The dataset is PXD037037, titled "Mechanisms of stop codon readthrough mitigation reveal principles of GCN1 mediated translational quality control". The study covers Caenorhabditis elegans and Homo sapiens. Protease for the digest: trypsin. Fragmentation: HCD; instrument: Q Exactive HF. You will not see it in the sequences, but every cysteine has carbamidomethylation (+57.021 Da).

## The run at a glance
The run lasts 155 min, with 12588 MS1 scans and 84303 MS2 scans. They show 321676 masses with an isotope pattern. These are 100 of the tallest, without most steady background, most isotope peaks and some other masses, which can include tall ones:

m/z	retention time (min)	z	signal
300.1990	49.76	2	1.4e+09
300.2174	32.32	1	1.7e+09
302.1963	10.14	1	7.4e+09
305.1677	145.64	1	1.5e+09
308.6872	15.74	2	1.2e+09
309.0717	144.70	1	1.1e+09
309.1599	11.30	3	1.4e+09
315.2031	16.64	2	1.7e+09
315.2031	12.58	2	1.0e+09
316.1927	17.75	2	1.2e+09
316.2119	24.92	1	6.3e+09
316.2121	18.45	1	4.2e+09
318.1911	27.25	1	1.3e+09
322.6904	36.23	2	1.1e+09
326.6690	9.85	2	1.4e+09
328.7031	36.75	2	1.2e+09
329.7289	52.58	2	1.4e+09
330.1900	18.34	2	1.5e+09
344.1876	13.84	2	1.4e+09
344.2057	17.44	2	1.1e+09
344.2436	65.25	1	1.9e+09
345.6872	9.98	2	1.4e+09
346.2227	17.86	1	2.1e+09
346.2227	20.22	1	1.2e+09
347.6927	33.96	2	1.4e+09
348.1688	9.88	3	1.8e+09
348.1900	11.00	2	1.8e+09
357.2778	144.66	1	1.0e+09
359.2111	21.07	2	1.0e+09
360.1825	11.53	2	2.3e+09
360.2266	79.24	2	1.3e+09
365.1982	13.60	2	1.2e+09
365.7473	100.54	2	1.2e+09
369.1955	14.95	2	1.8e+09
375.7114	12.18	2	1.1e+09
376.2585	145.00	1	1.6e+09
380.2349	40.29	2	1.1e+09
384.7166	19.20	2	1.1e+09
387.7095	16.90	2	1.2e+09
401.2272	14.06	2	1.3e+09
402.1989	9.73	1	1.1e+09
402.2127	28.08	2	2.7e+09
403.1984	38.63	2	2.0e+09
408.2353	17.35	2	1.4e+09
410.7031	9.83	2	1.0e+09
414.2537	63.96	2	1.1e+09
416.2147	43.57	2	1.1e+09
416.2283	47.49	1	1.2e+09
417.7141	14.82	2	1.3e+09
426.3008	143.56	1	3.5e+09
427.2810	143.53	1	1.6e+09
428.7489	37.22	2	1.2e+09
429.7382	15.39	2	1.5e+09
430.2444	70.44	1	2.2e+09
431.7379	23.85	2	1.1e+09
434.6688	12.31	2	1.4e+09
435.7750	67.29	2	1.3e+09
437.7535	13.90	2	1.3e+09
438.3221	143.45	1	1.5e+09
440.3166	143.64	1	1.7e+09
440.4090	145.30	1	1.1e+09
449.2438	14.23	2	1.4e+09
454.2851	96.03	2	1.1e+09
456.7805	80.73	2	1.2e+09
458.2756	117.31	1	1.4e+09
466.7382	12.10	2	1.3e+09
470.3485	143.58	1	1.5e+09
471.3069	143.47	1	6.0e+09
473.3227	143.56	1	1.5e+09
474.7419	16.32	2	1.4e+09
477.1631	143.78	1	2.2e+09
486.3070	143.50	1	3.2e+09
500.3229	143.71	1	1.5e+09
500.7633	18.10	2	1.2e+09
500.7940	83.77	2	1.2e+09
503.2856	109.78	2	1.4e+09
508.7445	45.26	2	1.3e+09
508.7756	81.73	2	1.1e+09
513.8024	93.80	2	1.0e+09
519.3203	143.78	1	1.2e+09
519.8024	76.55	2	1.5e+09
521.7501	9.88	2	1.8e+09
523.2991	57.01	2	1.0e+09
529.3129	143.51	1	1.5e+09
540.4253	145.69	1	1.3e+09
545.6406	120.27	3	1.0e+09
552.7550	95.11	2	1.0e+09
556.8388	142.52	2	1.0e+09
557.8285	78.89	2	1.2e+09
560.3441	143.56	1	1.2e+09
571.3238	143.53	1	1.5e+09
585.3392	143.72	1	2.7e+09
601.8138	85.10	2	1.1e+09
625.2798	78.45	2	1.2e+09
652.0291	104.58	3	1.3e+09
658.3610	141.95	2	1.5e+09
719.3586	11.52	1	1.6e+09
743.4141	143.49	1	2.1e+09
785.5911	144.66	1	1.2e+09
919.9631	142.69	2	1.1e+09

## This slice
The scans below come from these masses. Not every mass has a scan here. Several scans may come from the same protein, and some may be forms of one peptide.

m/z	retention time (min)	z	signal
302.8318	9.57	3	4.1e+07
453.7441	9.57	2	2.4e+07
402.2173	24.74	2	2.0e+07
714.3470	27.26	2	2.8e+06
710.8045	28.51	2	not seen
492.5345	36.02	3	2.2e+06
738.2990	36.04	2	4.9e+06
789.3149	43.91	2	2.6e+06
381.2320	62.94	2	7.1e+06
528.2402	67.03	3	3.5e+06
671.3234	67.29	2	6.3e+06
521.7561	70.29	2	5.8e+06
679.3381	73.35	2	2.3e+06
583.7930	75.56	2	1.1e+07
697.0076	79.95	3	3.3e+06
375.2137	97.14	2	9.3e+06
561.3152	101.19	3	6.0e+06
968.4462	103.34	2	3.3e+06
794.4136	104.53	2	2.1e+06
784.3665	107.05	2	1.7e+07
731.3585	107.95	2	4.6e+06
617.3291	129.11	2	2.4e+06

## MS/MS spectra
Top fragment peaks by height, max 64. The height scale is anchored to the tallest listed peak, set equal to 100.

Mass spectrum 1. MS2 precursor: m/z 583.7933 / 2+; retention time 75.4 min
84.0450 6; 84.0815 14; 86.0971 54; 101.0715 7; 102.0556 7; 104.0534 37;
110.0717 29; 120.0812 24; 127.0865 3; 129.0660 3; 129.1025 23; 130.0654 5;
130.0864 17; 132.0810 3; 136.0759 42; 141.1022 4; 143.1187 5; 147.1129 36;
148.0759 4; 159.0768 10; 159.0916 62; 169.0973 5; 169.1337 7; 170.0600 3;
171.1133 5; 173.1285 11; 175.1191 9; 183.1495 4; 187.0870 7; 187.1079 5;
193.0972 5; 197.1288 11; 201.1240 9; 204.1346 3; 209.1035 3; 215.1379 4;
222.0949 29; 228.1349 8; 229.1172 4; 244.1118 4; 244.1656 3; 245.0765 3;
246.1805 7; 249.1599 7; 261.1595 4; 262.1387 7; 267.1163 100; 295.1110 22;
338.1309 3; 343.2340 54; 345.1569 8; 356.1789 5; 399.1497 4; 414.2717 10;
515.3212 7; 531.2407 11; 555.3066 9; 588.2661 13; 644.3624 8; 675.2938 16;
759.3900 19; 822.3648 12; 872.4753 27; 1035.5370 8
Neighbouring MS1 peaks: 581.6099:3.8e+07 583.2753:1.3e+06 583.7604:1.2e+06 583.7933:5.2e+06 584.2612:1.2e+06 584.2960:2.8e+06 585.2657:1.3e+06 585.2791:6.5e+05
Peak annotations:
147.1129 y1 +K
246.1805 y2 +V
343.2340 y3 +P
414.2717 y4 +A
515.3212 y5 +T
644.3624 y6 +E
759.3900 y7 +D
872.4753 y8 +L
1035.5370 y9 +Y
295.1110 b2 +MY
129.1025 y1-H2O
130.0864 y1-NH3
249.1599 y5-H2O++
267.1163 a2
141.1022 int(AP-CO)
169.0973 int(AP)
169.1337 int(PV-CO)
197.1288 int(PV)
201.1240 int(LD-CO)
229.1172 int(LD)
245.0765 int(DE)
84.0450 E-H2O immonium
84.0815 K-NH3 immonium
86.0971 L/I immonium
102.0556 E immonium
104.0534 M immonium
136.0759 Y immonium
Best candidate: MYLDETAPVK
P(correct): 99%
Next best: none in contention

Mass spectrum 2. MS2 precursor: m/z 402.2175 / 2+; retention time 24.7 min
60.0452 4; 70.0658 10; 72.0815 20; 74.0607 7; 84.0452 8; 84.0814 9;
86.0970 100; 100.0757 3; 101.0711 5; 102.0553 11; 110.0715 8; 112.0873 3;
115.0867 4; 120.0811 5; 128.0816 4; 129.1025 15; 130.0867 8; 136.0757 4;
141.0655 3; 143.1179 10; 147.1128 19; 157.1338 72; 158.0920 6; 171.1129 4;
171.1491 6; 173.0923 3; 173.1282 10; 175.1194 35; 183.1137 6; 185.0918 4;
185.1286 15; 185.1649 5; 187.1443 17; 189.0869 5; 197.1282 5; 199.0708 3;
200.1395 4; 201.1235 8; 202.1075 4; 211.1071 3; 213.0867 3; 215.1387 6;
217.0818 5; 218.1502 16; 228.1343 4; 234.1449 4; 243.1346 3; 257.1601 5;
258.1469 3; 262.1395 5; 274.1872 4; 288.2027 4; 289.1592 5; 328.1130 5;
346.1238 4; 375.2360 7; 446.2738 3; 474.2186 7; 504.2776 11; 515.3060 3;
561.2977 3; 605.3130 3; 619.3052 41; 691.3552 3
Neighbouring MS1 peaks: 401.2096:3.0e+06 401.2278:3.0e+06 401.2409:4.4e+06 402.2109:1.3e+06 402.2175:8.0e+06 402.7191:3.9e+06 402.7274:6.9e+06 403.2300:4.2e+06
Peak annotations:
175.1194 y1 +R
274.1872 y2 +V
375.2360 y3 +T
504.2776 y4 +E
619.3052 y5 +D
185.1286 b2 +AI
158.0920 y1-NH3
257.1601 y2-NH3
157.1338 a2
173.1282 int(TV-CO)
183.1137 int(TV-H2O)
201.1235 int(TV)
328.1130 int(DET-H2O)
346.1238 int(DET)
72.0815 V immonium
74.0607 T immonium
84.0452 E-H2O immonium
86.0970 L/I immonium
102.0553 E immonium
112.0873 R-NH3 immonium
Best candidate: AIDETVR
P(correct): 75%
Next best: none in contention

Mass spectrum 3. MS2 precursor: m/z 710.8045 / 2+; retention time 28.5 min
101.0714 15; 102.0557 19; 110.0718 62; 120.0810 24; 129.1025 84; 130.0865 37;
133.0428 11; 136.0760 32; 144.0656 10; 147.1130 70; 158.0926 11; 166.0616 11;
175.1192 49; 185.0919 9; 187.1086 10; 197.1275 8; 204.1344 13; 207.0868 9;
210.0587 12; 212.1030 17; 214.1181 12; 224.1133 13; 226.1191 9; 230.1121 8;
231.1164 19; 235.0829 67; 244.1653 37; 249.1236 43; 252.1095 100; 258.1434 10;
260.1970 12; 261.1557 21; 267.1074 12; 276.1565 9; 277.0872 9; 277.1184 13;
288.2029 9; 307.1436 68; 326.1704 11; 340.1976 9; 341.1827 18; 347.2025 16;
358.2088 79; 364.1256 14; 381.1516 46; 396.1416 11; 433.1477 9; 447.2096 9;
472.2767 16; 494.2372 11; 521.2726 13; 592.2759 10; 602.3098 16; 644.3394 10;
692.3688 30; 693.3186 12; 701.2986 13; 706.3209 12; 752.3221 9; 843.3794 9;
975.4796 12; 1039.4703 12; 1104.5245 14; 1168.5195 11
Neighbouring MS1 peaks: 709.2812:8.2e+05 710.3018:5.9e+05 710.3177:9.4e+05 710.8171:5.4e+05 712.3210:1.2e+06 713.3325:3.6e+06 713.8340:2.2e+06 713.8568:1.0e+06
Peak annotations:
147.1130 y1 +K
307.1436 y2 +C
592.2759 y5 +GLD
706.3209 y6 +N
843.3794 y7 +H
277.1184 b2 +EF
129.1025 y1-H2O
130.0865 y1-NH3
102.0557 a1
249.1236 a2
701.2986 parent-H2O++
110.0718 H immonium
120.0810 F immonium
133.0428 C(cam) immonium
Best candidate: EFENGHNGLDCK via the M+1 peak
P(correct): 99%
Next best: none in contention

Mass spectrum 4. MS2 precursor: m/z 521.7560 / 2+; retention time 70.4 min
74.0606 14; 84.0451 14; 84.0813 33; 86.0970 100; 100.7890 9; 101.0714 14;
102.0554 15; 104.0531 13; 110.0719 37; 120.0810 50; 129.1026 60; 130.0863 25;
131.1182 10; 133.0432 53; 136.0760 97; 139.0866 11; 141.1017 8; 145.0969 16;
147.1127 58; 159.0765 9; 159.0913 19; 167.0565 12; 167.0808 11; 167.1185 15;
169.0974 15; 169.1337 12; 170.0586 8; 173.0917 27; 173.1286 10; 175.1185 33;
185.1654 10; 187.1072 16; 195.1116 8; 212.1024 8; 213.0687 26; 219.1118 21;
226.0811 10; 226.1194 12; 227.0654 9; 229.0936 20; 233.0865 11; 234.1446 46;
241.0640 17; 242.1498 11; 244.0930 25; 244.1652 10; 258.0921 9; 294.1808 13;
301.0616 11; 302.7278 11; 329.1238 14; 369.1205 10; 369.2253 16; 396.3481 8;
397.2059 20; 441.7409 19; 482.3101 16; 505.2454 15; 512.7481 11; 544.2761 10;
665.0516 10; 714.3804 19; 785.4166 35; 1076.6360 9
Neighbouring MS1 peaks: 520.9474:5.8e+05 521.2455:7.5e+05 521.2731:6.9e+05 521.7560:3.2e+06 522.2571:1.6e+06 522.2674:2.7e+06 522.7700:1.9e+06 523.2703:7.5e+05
Peak annotations:
147.1127 y1 +K
234.1446 y2 +S
397.2059 y3 +Y
544.2761 y4 +F
714.3804 y6 +GL
785.4166 y7 +A
441.7409 y8++ +P
258.0921 b2 +CP
329.1238 b3 +A
129.1026 y1-H2O
130.0863 y1-NH3
133.0432 a1
512.7481 parent-H2O++
141.1017 int(PA-CO)
169.0974 int(PA)
226.1194 int(PAG)
242.1498 int(AGL)
84.0813 K-NH3 immonium
86.0970 L/I immonium
120.0810 F immonium
136.0760 Y immonium
Best candidate: CPAGLFYSK
P(correct): 99%
Next best: none in contention

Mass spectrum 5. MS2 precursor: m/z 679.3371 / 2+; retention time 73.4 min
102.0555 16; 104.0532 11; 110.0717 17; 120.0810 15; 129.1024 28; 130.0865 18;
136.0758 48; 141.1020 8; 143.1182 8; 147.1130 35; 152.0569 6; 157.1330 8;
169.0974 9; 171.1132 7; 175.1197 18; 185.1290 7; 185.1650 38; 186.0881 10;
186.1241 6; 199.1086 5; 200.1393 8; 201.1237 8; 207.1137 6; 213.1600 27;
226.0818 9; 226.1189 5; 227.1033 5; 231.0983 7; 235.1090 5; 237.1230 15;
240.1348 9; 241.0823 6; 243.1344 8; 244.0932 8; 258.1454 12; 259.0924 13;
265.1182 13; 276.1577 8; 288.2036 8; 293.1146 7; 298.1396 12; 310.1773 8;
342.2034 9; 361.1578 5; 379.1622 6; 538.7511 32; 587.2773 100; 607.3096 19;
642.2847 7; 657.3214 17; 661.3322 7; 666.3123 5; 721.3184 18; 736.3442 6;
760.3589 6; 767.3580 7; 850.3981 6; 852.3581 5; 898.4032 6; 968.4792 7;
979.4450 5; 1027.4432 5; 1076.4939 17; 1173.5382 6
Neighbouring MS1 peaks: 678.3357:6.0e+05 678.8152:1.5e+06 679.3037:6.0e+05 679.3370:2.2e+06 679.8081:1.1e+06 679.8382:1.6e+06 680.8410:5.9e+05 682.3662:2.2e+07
Peak annotations:
147.1130 y1 +K
276.1577 y2 +E
850.3981 y7
979.4450 y8 +E
1076.4939 y9 +P
538.7511 y9++
1173.5382 y10 +P
587.2773 y10++
185.1290 b2 +LA
129.1024 y1-H2O
130.0865 y1-NH3
258.1454 y2-H2O
157.1330 a2
666.3123 int(PPENVE)
102.0555 E immonium
104.0532 M immonium
Best candidate: LAPPENVETMEK
P(correct): 99%
Next best: none in contention

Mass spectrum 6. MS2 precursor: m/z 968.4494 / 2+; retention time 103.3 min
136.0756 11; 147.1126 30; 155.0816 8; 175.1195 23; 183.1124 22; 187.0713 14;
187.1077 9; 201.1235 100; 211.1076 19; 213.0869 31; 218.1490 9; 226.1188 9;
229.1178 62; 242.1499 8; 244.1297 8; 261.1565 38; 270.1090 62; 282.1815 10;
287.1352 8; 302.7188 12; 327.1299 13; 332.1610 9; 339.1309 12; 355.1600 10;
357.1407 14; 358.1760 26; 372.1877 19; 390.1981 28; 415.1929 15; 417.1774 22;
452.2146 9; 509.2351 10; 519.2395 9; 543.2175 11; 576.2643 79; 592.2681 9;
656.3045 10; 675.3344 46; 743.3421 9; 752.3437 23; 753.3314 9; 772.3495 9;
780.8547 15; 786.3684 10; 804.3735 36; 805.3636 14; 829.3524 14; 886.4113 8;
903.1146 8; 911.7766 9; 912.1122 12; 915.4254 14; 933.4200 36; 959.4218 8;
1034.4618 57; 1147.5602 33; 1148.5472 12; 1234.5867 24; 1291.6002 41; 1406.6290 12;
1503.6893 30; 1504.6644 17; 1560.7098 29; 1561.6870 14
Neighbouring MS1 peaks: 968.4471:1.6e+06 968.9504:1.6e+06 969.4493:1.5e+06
Peak annotations:
147.1126 y1 +K
261.1565 y2 +N
390.1981 y3 +E
519.2395 y4 +E
576.2643 y5 +G
675.3344 y6 +V
804.3735 y7 +E
933.4200 y8 +E
1034.4618 y9 +T
1147.5602 y10 +L
1234.5867 y11 +S
1291.6002 y12 +G
1406.6290 y13 +D
1503.6893 y14 +P
752.3437 y14++
1560.7098 y15 +G
780.8547 y15++
229.1178 b2 +EV
244.1297 y2-NH3
372.1877 y3-H2O
786.3684 y7-H2O
743.3421 y14-H2O++
772.3495 y15-NH3++
211.1076 b2-H2O
358.1760 b3-H2O
415.1929 b4-H2O
201.1235 a2
155.0816 int(GP)
187.0713 int(GE)
213.0869 int(PD)
270.1090 int(GPD)
327.1299 int(GPDG)
357.1407 int(PDGS)
417.1774 int(FGPD)
Best candidate: EVFGPDGSLTEEVGEENK
P(correct): 99%
Next best: none in contention

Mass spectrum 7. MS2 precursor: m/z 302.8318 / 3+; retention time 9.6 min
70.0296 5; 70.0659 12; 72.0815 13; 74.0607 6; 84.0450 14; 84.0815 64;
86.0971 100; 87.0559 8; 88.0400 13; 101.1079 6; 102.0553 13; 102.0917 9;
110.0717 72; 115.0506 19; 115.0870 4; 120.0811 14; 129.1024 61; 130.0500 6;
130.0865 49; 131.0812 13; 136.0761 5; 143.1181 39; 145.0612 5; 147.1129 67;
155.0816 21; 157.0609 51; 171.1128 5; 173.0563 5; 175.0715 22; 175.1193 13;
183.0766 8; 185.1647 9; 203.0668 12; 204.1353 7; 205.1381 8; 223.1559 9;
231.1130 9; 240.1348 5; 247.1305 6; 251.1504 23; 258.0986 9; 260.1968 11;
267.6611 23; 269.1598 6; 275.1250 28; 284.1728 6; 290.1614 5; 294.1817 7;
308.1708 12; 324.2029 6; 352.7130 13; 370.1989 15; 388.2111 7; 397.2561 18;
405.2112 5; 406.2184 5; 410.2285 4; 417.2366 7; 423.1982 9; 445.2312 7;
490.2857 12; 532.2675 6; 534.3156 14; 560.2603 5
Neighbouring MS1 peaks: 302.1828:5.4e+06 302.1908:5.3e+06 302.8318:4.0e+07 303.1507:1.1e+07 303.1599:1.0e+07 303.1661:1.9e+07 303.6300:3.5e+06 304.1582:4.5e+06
Peak annotations:
147.1129 y1 +K
74.0607 y1++
260.1968 y2 +L
397.2561 y3 +H
534.3156 y4 +H
267.6611 y4++
324.2029 y5++ +L
352.7130 y6++ +G
410.2285 y7++ +N(+0.98)
203.0668 b2 +SN(+0.98)
129.1024 y1-H2O
130.0865 y1-NH3
175.0715 a2
308.1708 int(GLH)
388.2111 int(LHH)
423.1982 int(N(+0.98)GLH)
445.2312 int(GLHH)
84.0815 K-NH3 immonium
86.0971 L/I immonium
101.1079 K immonium
110.0717 H immonium
Best candidate: SN(+0.98)GLHHLK
P(correct): 99%
Next best: none in contention

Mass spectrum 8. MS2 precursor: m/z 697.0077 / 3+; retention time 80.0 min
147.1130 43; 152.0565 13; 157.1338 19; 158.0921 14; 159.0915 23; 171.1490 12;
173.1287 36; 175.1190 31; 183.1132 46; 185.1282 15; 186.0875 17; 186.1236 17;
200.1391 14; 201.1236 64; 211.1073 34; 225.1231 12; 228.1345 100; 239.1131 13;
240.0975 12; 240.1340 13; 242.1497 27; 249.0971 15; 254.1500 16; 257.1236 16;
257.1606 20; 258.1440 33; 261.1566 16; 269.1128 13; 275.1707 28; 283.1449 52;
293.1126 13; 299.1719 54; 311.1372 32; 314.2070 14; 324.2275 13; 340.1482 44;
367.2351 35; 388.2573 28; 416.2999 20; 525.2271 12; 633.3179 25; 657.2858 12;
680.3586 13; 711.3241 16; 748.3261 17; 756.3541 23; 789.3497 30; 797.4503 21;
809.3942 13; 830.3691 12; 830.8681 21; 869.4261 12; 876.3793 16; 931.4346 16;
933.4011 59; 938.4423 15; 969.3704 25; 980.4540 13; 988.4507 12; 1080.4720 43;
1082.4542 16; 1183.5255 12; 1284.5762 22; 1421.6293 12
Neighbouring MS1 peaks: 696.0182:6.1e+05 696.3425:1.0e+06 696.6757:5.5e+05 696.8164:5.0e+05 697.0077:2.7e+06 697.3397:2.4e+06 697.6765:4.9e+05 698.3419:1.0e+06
Peak annotations:
147.1130 y1 +K
275.1707 y2 +Q
388.2573 y3 +L
680.3586 y5 +YE
809.3942 y6 +E
938.4423 y7 +E
1183.5255 y9 +NM
1284.5762 y10 +T
1421.6293 y11 +H
711.3241 y11++
931.4346 y15++
988.4507 y16++ +N
228.1345 b2 +LN
299.1719 b3 +A
257.1606 y2-H2O
258.1440 y2-NH3
830.3691 y13-H2O++
830.8681 y13-NH3++
211.1073 b2-NH3
200.1391 a2
Best candidate: LNAIQQHTNMEEYELQK
P(correct): 99%
Next best: none in contention

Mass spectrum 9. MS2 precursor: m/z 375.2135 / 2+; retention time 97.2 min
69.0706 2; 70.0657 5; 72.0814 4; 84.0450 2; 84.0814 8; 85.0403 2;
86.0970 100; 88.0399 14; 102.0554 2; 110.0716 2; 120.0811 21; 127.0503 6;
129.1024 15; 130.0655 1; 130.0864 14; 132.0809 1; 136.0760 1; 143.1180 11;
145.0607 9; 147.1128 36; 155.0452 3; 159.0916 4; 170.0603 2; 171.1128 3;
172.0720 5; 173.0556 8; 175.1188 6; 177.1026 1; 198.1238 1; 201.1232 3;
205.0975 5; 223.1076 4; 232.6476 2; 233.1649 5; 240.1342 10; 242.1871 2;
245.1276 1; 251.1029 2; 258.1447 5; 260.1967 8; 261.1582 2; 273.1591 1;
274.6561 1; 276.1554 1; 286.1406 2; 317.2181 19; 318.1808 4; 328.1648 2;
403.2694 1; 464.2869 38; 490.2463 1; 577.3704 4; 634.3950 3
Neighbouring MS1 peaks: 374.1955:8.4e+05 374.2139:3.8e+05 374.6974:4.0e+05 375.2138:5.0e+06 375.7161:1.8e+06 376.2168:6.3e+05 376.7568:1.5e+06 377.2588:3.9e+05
Peak annotations:
147.1128 y1 +K
260.1967 y2 +I
317.2181 y3 +G
464.2869 y4 +F
232.6476 y4++
577.3704 y5 +I
634.3950 y6 +G
173.0556 b2 +DG
286.1406 b3 +I
129.1024 y1-H2O
130.0864 y1-NH3
242.1871 y2-H2O
155.0452 b2-H2O
88.0399 a1
145.0607 a2
258.1447 a3
143.1180 int(GI-CO)
171.1128 int(GI)
177.1026 int(FG-CO)
205.0975 int(FG)
233.1649 int(IF-CO)
261.1582 int(IF)
318.1808 int(GIF)
84.0814 K-NH3 immonium
86.0970 L/I immonium
120.0811 F immonium
Best candidate: DGIFGIK
P(correct): 99%
Next best: none in contention

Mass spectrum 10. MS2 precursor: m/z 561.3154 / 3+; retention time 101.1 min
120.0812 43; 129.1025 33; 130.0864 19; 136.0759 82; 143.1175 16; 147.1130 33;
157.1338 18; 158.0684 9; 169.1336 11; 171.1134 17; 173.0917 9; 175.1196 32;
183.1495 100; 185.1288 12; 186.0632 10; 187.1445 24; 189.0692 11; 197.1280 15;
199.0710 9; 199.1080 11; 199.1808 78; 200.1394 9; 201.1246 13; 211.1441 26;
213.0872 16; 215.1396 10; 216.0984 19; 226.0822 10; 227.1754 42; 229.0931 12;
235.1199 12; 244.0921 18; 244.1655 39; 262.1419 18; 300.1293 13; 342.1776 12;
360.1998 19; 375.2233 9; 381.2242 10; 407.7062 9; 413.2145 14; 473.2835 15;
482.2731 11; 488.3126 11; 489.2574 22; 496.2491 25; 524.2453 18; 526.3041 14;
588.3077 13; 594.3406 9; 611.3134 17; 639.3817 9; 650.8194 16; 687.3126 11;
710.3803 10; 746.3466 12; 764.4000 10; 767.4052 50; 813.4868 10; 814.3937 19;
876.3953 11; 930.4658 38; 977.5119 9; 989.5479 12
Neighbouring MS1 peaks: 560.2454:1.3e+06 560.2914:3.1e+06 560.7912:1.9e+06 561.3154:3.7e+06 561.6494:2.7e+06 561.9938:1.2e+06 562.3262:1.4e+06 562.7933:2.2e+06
Peak annotations:
147.1130 y1 +K
244.1655 y2 +P
381.2242 y3 +H
482.2731 y4 +T
611.3134 y5 +E
710.3803 y6 +V
767.4052 y7 +G
930.4658 y8 +Y
227.1754 b2 +IL
639.3817 b6
129.1025 y1-H2O
130.0864 y1-NH3
199.1808 a2
300.1293 int(ANN)
342.1776 int(NNL)
413.2145 int(LANN)
136.0759 Y immonium
Best candidate: ILLANNLYGVETHPK
P(correct): 99%
Next best: none in contention

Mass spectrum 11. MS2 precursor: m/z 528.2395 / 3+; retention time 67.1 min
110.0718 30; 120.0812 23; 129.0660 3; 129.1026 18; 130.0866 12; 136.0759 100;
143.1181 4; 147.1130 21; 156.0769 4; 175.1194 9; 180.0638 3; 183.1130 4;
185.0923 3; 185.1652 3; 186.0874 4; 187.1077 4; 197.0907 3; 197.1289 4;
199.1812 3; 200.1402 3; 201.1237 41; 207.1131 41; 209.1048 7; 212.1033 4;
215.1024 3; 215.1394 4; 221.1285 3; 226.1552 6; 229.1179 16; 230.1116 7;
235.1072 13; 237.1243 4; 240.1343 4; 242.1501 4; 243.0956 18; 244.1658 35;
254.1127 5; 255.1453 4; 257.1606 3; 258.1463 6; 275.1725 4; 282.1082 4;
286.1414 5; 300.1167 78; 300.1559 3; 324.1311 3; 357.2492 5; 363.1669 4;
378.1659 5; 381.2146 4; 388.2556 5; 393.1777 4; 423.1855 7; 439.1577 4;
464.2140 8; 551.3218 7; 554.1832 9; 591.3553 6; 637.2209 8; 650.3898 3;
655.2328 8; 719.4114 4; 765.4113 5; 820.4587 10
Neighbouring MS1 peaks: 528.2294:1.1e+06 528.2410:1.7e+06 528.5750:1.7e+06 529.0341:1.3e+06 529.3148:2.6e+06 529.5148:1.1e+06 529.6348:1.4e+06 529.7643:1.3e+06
Peak annotations:
147.1130 y1 +K
275.1725 y2 +Q
388.2556 y3 +L
551.3218 y4 +Y
650.3898 y5 +V
765.4113 y6 +D
209.1048 b2 +HA
324.1311 b3 +D
439.1577 b4 +D
554.1832 b5 +D
655.2328 b6 +T
129.1026 y1-H2O
130.0866 y1-NH3
257.1606 y2-H2O
258.1463 y2-NH3
637.2209 b6-H2O
378.1659 int(YDV)
110.0718 H immonium
136.0759 Y immonium
Best candidate: HADDDTYDVYLQK
P(correct): 99%
Next best: none in contention

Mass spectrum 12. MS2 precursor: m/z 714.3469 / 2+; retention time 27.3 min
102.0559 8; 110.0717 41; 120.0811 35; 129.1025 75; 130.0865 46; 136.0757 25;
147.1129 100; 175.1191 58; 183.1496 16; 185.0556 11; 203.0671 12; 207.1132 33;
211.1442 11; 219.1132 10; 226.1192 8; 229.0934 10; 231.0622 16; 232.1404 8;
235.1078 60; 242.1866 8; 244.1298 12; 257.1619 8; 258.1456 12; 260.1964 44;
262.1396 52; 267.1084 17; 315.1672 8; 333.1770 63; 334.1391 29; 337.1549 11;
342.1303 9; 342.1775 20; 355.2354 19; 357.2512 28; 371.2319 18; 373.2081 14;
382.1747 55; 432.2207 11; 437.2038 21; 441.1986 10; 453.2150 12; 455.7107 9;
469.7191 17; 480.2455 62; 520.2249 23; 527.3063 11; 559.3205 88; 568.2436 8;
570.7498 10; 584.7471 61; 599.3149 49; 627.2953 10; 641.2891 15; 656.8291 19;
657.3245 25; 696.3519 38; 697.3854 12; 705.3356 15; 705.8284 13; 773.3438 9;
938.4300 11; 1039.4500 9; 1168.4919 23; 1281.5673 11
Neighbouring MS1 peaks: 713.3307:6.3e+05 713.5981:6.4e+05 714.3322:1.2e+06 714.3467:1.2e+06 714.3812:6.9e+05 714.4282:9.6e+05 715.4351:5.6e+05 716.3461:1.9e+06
Peak annotations:
147.1129 y1 +K
260.1964 y2 +L
599.3149 y10++
656.8291 y11++ +D
231.0622 b2 +DD
773.3438 b7
455.7107 b8++ +H
1039.4500 b9 +E
520.2249 b9++
1168.4919 b10 +E
584.7471 b10++
1281.5673 b11 +L
641.2891 b11++
129.1025 y1-H2O
130.0865 y1-NH3
242.1866 y2-H2O
371.2319 y3-H2O
203.0671 a2
705.3356 parent-H2O++
705.8284 parent-NH3++
102.0559 E immonium
110.0717 H immonium
Best candidate: DDSGEIRHEELK
P(correct): 99%
Next best: none in contention

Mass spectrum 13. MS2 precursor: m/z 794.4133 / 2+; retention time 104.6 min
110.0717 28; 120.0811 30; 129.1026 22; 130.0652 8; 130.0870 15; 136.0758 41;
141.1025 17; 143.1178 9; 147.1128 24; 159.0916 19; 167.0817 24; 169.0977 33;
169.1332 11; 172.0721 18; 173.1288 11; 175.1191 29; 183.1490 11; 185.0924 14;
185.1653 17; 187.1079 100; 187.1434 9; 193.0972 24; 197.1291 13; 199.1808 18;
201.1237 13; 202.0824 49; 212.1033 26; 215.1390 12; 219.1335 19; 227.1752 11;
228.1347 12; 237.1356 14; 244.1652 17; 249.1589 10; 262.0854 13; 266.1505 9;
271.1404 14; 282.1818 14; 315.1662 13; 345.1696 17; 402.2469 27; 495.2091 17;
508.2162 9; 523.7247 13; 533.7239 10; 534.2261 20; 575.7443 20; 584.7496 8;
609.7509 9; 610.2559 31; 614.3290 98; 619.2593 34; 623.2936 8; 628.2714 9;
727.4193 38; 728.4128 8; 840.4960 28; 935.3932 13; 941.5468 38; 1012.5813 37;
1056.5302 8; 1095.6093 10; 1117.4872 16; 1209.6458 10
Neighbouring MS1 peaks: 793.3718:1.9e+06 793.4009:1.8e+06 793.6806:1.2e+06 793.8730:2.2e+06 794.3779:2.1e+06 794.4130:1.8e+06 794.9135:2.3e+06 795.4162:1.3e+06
Peak annotations:
175.1191 y1 +R
402.2469 y3 +NI
614.3290 y5 +PD
727.4193 y6 +I
840.4960 y7 +I
941.5468 y8 +T
1012.5813 y9 +A
202.0824 b2 +SN
315.1662 b3 +L
Best candidate: SNLNM(+15.99)ATIIPDNIR
P(correct): 99%
Next best: none in contention

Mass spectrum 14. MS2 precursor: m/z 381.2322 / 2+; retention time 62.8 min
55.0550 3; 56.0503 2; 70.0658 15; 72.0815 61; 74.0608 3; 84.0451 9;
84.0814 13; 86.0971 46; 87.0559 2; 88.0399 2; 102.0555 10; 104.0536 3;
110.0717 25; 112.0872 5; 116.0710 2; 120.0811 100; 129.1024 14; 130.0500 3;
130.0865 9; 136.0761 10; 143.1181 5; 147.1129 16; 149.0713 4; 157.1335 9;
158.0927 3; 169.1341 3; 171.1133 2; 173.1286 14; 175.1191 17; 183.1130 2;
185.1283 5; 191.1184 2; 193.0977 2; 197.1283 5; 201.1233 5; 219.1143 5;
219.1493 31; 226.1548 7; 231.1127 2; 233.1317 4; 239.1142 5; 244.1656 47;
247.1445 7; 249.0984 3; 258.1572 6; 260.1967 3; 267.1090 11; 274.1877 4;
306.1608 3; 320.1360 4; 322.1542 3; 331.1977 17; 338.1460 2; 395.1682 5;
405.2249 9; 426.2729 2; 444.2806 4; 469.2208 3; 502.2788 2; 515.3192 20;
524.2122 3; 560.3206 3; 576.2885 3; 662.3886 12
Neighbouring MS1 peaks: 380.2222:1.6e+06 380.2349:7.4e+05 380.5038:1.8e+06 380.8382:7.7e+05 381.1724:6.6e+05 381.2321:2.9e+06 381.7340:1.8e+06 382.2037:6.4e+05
Peak annotations:
147.1129 y1 +K
244.1656 y2 +P
331.1977 y3 +S
444.2806 y4 +L
515.3192 y5 +A
662.3886 y6 +F
247.1445 b2 +VF
129.1024 y1-H2O
130.0865 y1-NH3
226.1548 y2-H2O
426.2729 y4-H2O
219.1493 a2
157.1335 int(AL-CO)
173.1286 int(LS-CO)
183.1130 int(LS-H2O)
185.1283 int(AL)
191.1184 int(FA-CO)
201.1233 int(LS)
219.1143 int(FA)
70.0658 P immonium
72.0815 V immonium
84.0814 K-NH3 immonium
86.0971 L/I immonium
120.0811 F immonium
Best candidate: VFALSPK
P(correct): 99%
Next best: none in contention

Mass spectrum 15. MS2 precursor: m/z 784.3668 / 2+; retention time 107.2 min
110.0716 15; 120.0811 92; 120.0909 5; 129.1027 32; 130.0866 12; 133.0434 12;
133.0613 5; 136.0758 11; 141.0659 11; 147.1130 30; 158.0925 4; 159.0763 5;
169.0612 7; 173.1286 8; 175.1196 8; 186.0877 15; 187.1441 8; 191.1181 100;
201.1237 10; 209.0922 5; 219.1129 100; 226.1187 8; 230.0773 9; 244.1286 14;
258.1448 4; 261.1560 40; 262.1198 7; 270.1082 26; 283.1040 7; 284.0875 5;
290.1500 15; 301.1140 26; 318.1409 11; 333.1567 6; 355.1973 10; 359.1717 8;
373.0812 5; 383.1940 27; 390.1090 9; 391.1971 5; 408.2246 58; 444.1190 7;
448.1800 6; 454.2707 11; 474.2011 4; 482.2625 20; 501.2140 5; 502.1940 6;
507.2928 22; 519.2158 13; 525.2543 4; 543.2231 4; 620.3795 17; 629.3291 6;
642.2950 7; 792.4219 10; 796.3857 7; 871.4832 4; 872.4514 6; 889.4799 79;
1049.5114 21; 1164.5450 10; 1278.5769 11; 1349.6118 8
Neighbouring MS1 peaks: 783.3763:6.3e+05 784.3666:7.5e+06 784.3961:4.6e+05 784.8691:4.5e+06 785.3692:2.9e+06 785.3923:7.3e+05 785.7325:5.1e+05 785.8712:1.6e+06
Peak annotations:
147.1130 y1 +K
261.1560 y2 +N
408.2246 y3 +F
507.2928 y4 +V
620.3795 y5 +L
792.4219 y7 +GD
889.4799 y8 +P
1049.5114 y9 +C
525.2543 y9++
1164.5450 y10 +D
1278.5769 y11 +N
1349.6118 y12 +A
219.1129 b2 +AF
290.1500 b3 +A
519.2158 b5 +ND
129.1027 y1-H2O
130.0866 y1-NH3
244.1286 y2-NH3
391.1971 y3-NH3
872.4514 y8-NH3
501.2140 b5-H2O
502.1940 b5-NH3
191.1181 a2
158.0925 int(AN-CO)
186.0877 int(AN)
230.0773 int(ND)
262.1198 int(FN)
270.1082 int(PGD)
301.1140 int(AND)
333.1567 int(FAN)
383.1940 int(PGDL)
390.1090 int(NDC)
448.1800 int(FAND)
482.2625 int(PGDLV)
629.3291 int(PGDLVF)
120.0811 F immonium
133.0434 C(cam) immonium
Best candidate: AFANDCPGDLVFNK
P(correct): 99%
Next best: none in contention

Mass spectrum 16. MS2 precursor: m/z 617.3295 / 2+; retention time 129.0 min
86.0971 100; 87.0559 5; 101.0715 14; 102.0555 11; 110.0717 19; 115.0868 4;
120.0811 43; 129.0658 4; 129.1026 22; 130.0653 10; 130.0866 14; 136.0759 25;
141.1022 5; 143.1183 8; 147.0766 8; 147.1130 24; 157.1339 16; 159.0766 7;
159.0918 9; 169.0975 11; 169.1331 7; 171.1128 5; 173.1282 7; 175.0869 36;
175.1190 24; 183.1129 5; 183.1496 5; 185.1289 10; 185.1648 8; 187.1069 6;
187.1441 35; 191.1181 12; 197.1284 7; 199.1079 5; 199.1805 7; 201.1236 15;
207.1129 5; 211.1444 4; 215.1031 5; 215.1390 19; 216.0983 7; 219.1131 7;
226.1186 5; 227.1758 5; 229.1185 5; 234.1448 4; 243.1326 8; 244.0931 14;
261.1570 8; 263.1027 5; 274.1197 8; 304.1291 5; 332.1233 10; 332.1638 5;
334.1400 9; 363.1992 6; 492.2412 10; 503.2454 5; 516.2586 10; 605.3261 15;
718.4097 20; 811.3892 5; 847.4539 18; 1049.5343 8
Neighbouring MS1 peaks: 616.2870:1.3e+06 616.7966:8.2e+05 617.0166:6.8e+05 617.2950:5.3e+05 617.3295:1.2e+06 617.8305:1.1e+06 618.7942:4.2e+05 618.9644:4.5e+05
Peak annotations:
175.1190 y1 +R
363.1992 y3 +TS
492.2412 y4 +E
605.3261 y5 +L
718.4097 y6 +L
847.4539 y7 +E
1049.5343 y8 +W(+15.99)
185.1289 b2 +LA
516.2586 y8-H2O++
157.1339 a2
86.0971 L/I immonium
102.0555 E immonium
159.0918 W immonium
Best candidate: LAW(+15.99)ELLETSR
P(correct): 85%
Next best: none in contention

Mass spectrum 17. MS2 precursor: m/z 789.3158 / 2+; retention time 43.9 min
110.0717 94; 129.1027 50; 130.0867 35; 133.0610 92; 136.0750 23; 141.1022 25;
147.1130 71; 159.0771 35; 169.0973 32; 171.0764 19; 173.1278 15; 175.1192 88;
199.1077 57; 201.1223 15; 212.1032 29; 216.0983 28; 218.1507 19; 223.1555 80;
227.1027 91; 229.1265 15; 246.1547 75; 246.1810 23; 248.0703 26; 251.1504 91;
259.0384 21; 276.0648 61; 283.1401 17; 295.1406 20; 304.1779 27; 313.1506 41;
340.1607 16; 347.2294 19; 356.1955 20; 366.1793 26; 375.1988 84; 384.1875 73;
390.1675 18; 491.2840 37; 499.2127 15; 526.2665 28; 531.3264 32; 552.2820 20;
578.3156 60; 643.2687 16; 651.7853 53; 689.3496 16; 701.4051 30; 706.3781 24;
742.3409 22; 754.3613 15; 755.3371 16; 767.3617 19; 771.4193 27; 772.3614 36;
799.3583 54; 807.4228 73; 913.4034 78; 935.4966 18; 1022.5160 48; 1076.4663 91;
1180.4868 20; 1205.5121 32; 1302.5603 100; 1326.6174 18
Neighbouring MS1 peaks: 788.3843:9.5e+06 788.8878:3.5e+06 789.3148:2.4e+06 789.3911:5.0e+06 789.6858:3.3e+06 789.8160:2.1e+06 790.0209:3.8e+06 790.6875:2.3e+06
Peak annotations:
175.1192 y1 +R
526.2665 y4 +TSY
742.3409 y6 +SE
799.3583 y7 +G
913.4034 y8 +N
1076.4663 y9 +Y
1205.5121 y10 +E
1302.5603 y11 +P
651.7853 y11++
276.0648 b2 +DC
643.2687 y11-NH3++
248.0703 a2
390.1675 int(PEY)
136.0750 Y immonium
Best candidate: DCPEYNGSETSYR
P(correct): 99%
Next best: none in contention

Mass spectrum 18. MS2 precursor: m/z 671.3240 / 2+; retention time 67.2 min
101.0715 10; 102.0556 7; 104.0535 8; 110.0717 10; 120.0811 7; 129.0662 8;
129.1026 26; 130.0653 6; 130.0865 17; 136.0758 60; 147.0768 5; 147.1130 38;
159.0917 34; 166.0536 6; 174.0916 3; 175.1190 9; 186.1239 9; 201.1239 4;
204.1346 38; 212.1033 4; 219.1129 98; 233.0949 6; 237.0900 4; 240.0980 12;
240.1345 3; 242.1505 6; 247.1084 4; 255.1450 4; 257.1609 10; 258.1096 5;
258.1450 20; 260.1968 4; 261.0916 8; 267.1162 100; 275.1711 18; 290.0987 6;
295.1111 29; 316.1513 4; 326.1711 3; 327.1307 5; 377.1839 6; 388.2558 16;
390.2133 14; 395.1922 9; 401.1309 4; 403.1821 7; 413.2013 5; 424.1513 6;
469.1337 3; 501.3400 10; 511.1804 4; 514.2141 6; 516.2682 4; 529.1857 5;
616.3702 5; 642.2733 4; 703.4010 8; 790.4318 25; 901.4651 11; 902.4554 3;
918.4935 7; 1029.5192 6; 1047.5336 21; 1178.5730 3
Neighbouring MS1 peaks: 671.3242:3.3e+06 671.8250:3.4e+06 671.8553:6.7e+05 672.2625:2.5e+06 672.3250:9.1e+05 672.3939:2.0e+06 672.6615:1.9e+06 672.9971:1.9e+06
Peak annotations:
147.1130 y1 +K
275.1711 y2 +Q
388.2558 y3 +L
501.3400 y4 +L
616.3702 y5 +D
703.4010 y6 +S
790.4318 y7 +S
918.4935 y8 +Q
1047.5336 y9 +E
1178.5730 y10 +M
295.1111 b2 +YM
424.1513 b3 +E
129.1026 y1-H2O
130.0865 y1-NH3
257.1609 y2-H2O
258.1450 y2-NH3
901.4651 y8-NH3
1029.5192 y9-H2O
267.1162 a2
233.0949 int(ME-CO)
240.0980 int(EQ-H2O)
242.1505 int(LQ)
258.1096 int(EQ)
261.0916 int(ME)
290.0987 int(SSD)
316.1513 int(SDL)
403.1821 int(SSDL)
101.0715 Q immonium
102.0556 E immonium
104.0535 M immonium
136.0758 Y immonium
Best candidate: YMEQSSDLLQK
P(correct): 99%
Next best: none in contention

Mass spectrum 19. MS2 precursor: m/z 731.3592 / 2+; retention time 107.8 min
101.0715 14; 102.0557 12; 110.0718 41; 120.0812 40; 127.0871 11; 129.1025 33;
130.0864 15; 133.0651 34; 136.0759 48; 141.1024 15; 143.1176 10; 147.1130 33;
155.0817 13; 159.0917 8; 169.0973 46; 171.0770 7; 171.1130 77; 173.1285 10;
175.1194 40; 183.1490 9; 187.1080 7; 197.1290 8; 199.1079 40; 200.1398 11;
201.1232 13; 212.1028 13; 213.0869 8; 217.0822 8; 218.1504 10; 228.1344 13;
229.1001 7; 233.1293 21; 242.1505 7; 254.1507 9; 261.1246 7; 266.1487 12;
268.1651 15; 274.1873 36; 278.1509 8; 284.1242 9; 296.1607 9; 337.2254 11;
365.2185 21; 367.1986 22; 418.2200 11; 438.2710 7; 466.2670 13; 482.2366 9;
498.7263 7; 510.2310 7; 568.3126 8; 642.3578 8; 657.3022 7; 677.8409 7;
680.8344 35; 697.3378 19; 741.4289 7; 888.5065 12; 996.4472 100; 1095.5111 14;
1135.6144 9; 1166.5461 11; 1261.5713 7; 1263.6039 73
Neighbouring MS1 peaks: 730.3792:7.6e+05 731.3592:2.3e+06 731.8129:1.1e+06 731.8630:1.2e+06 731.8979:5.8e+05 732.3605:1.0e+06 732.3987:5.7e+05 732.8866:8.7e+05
Peak annotations: no ion series assigned
Best candidate: not identified

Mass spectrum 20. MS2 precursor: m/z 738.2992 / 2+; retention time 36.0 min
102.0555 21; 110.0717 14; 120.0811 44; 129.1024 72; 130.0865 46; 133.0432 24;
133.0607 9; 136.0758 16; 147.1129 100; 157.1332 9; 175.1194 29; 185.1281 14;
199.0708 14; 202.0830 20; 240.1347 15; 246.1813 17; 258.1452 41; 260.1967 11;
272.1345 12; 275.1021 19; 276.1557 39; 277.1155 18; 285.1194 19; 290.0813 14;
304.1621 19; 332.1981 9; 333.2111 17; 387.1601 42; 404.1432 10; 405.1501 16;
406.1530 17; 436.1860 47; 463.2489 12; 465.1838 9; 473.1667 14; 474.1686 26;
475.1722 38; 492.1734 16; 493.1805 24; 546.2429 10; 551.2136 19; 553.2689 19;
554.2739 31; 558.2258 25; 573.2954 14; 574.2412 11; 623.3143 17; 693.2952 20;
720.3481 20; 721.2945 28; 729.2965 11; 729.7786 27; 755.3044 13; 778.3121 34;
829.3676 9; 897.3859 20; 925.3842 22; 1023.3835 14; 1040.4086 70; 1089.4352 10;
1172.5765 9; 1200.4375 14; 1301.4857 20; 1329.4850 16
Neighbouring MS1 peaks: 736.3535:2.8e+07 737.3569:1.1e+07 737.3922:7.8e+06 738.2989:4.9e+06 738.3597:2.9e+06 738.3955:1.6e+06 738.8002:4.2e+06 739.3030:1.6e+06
Peak annotations:
147.1129 y1 +K
276.1557 y2 +E
436.1860 y3 +C
551.2136 y4 +D
755.3044 y6 +GF
1089.4352 y9 +GNY
272.1345 b2 +RD
387.1601 b3 +D
558.2258 b5 +GN
721.2945 b6 +Y
778.3121 b7 +G
925.3842 b8 +F
1040.4086 b9 +D
1200.4375 b10 +C
1329.4850 b11 +E
129.1024 y1-H2O
130.0865 y1-NH3
258.1452 y2-H2O
1301.4857 y11-H2O
1023.3835 b9-NH3
693.2952 a6
897.3859 a8
729.2965 parent-H2O++
729.7786 parent-NH3++
290.0813 int(CE)
102.0555 E immonium
120.0811 F immonium
133.0432 C(cam) immonium
136.0758 Y immonium
Best candidate: RDDGNYGFDCEK
P(correct): 99%
Next best: none in contention

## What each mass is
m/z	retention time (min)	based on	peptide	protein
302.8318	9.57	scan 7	SN(+0.98)GLHHLK	C39D10.7
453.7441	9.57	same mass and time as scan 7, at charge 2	SN(+0.98)GLHHLK	C39D10.7
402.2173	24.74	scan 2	AIDETVR (uncertain)	got-1.2, if the peptide is right
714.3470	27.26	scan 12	DDSGEIRHEELK	Amino acid transporter transmembrane domain-containing protein (Q8WTK1)
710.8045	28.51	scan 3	EFENGHNGLDCK via the M+1 peak	C39D10.7
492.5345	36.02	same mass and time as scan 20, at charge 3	RDDGNYGFDCEK	C39D10.7
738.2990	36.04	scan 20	RDDGNYGFDCEK	C39D10.7
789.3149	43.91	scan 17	DCPEYNGSETSYR	C39D10.7
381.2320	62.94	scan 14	VFALSPK	PAW domain-containing protein (A0A0K3ASH9)
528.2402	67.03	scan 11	HADDDTYDVYLQK	PAW domain-containing protein (A0A0K3ASH9)
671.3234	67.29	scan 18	YMEQSSDLLQK	DUF148 domain-containing protein (Q9TXQ6)
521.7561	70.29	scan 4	CPAGLFYSK	C39D10.7
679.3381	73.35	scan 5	LAPPENVETMEK	Amino acid transporter transmembrane domain-containing protein (Q8WTK1)
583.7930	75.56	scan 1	MYLDETAPVK	got-1.2
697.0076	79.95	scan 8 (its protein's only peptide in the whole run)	LNAIQQHTNMEEYELQK	C25H3.17 (rests on one peptide)
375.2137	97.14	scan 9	DGIFGIK	C39D10.7
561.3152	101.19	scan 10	ILLANNLYGVETHPK	ptr-22
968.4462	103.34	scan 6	EVFGPDGSLTEEVGEENK	obr-3
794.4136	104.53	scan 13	SNLNM(+15.99)ATIIPDNIR	let-711
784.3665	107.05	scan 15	AFANDCPGDLVFNK	C39D10.7
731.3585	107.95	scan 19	unknown	-
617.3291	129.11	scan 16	LAW(+15.99)ELLETSR	nasp-2

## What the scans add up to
- Scans 3, 4, 7, 9, 15, 17 and 20: 7 peptides of Chitin-binding type-2 domain-containing protein (C39D10.7, Q18529). These scans cover residues 179-190, 241-253, 343-349, 444-457, 678-689, 803-811 and 1014-1021 of its 1171 residues.
- Scans 5 and 12: 2 peptides of Amino acid transporter transmembrane domain-containing protein (CELE_Y51F10.4, Q8WTK1). These scans cover residues 469-480 and 570-581 of its 598 residues.
- Scans 11 and 14: 2 peptides of PAW domain-containing protein (CELE_Y50D4B.4, A0A0K3ASH9). These scans cover residues 260-266 and 487-499 of its 791 residues.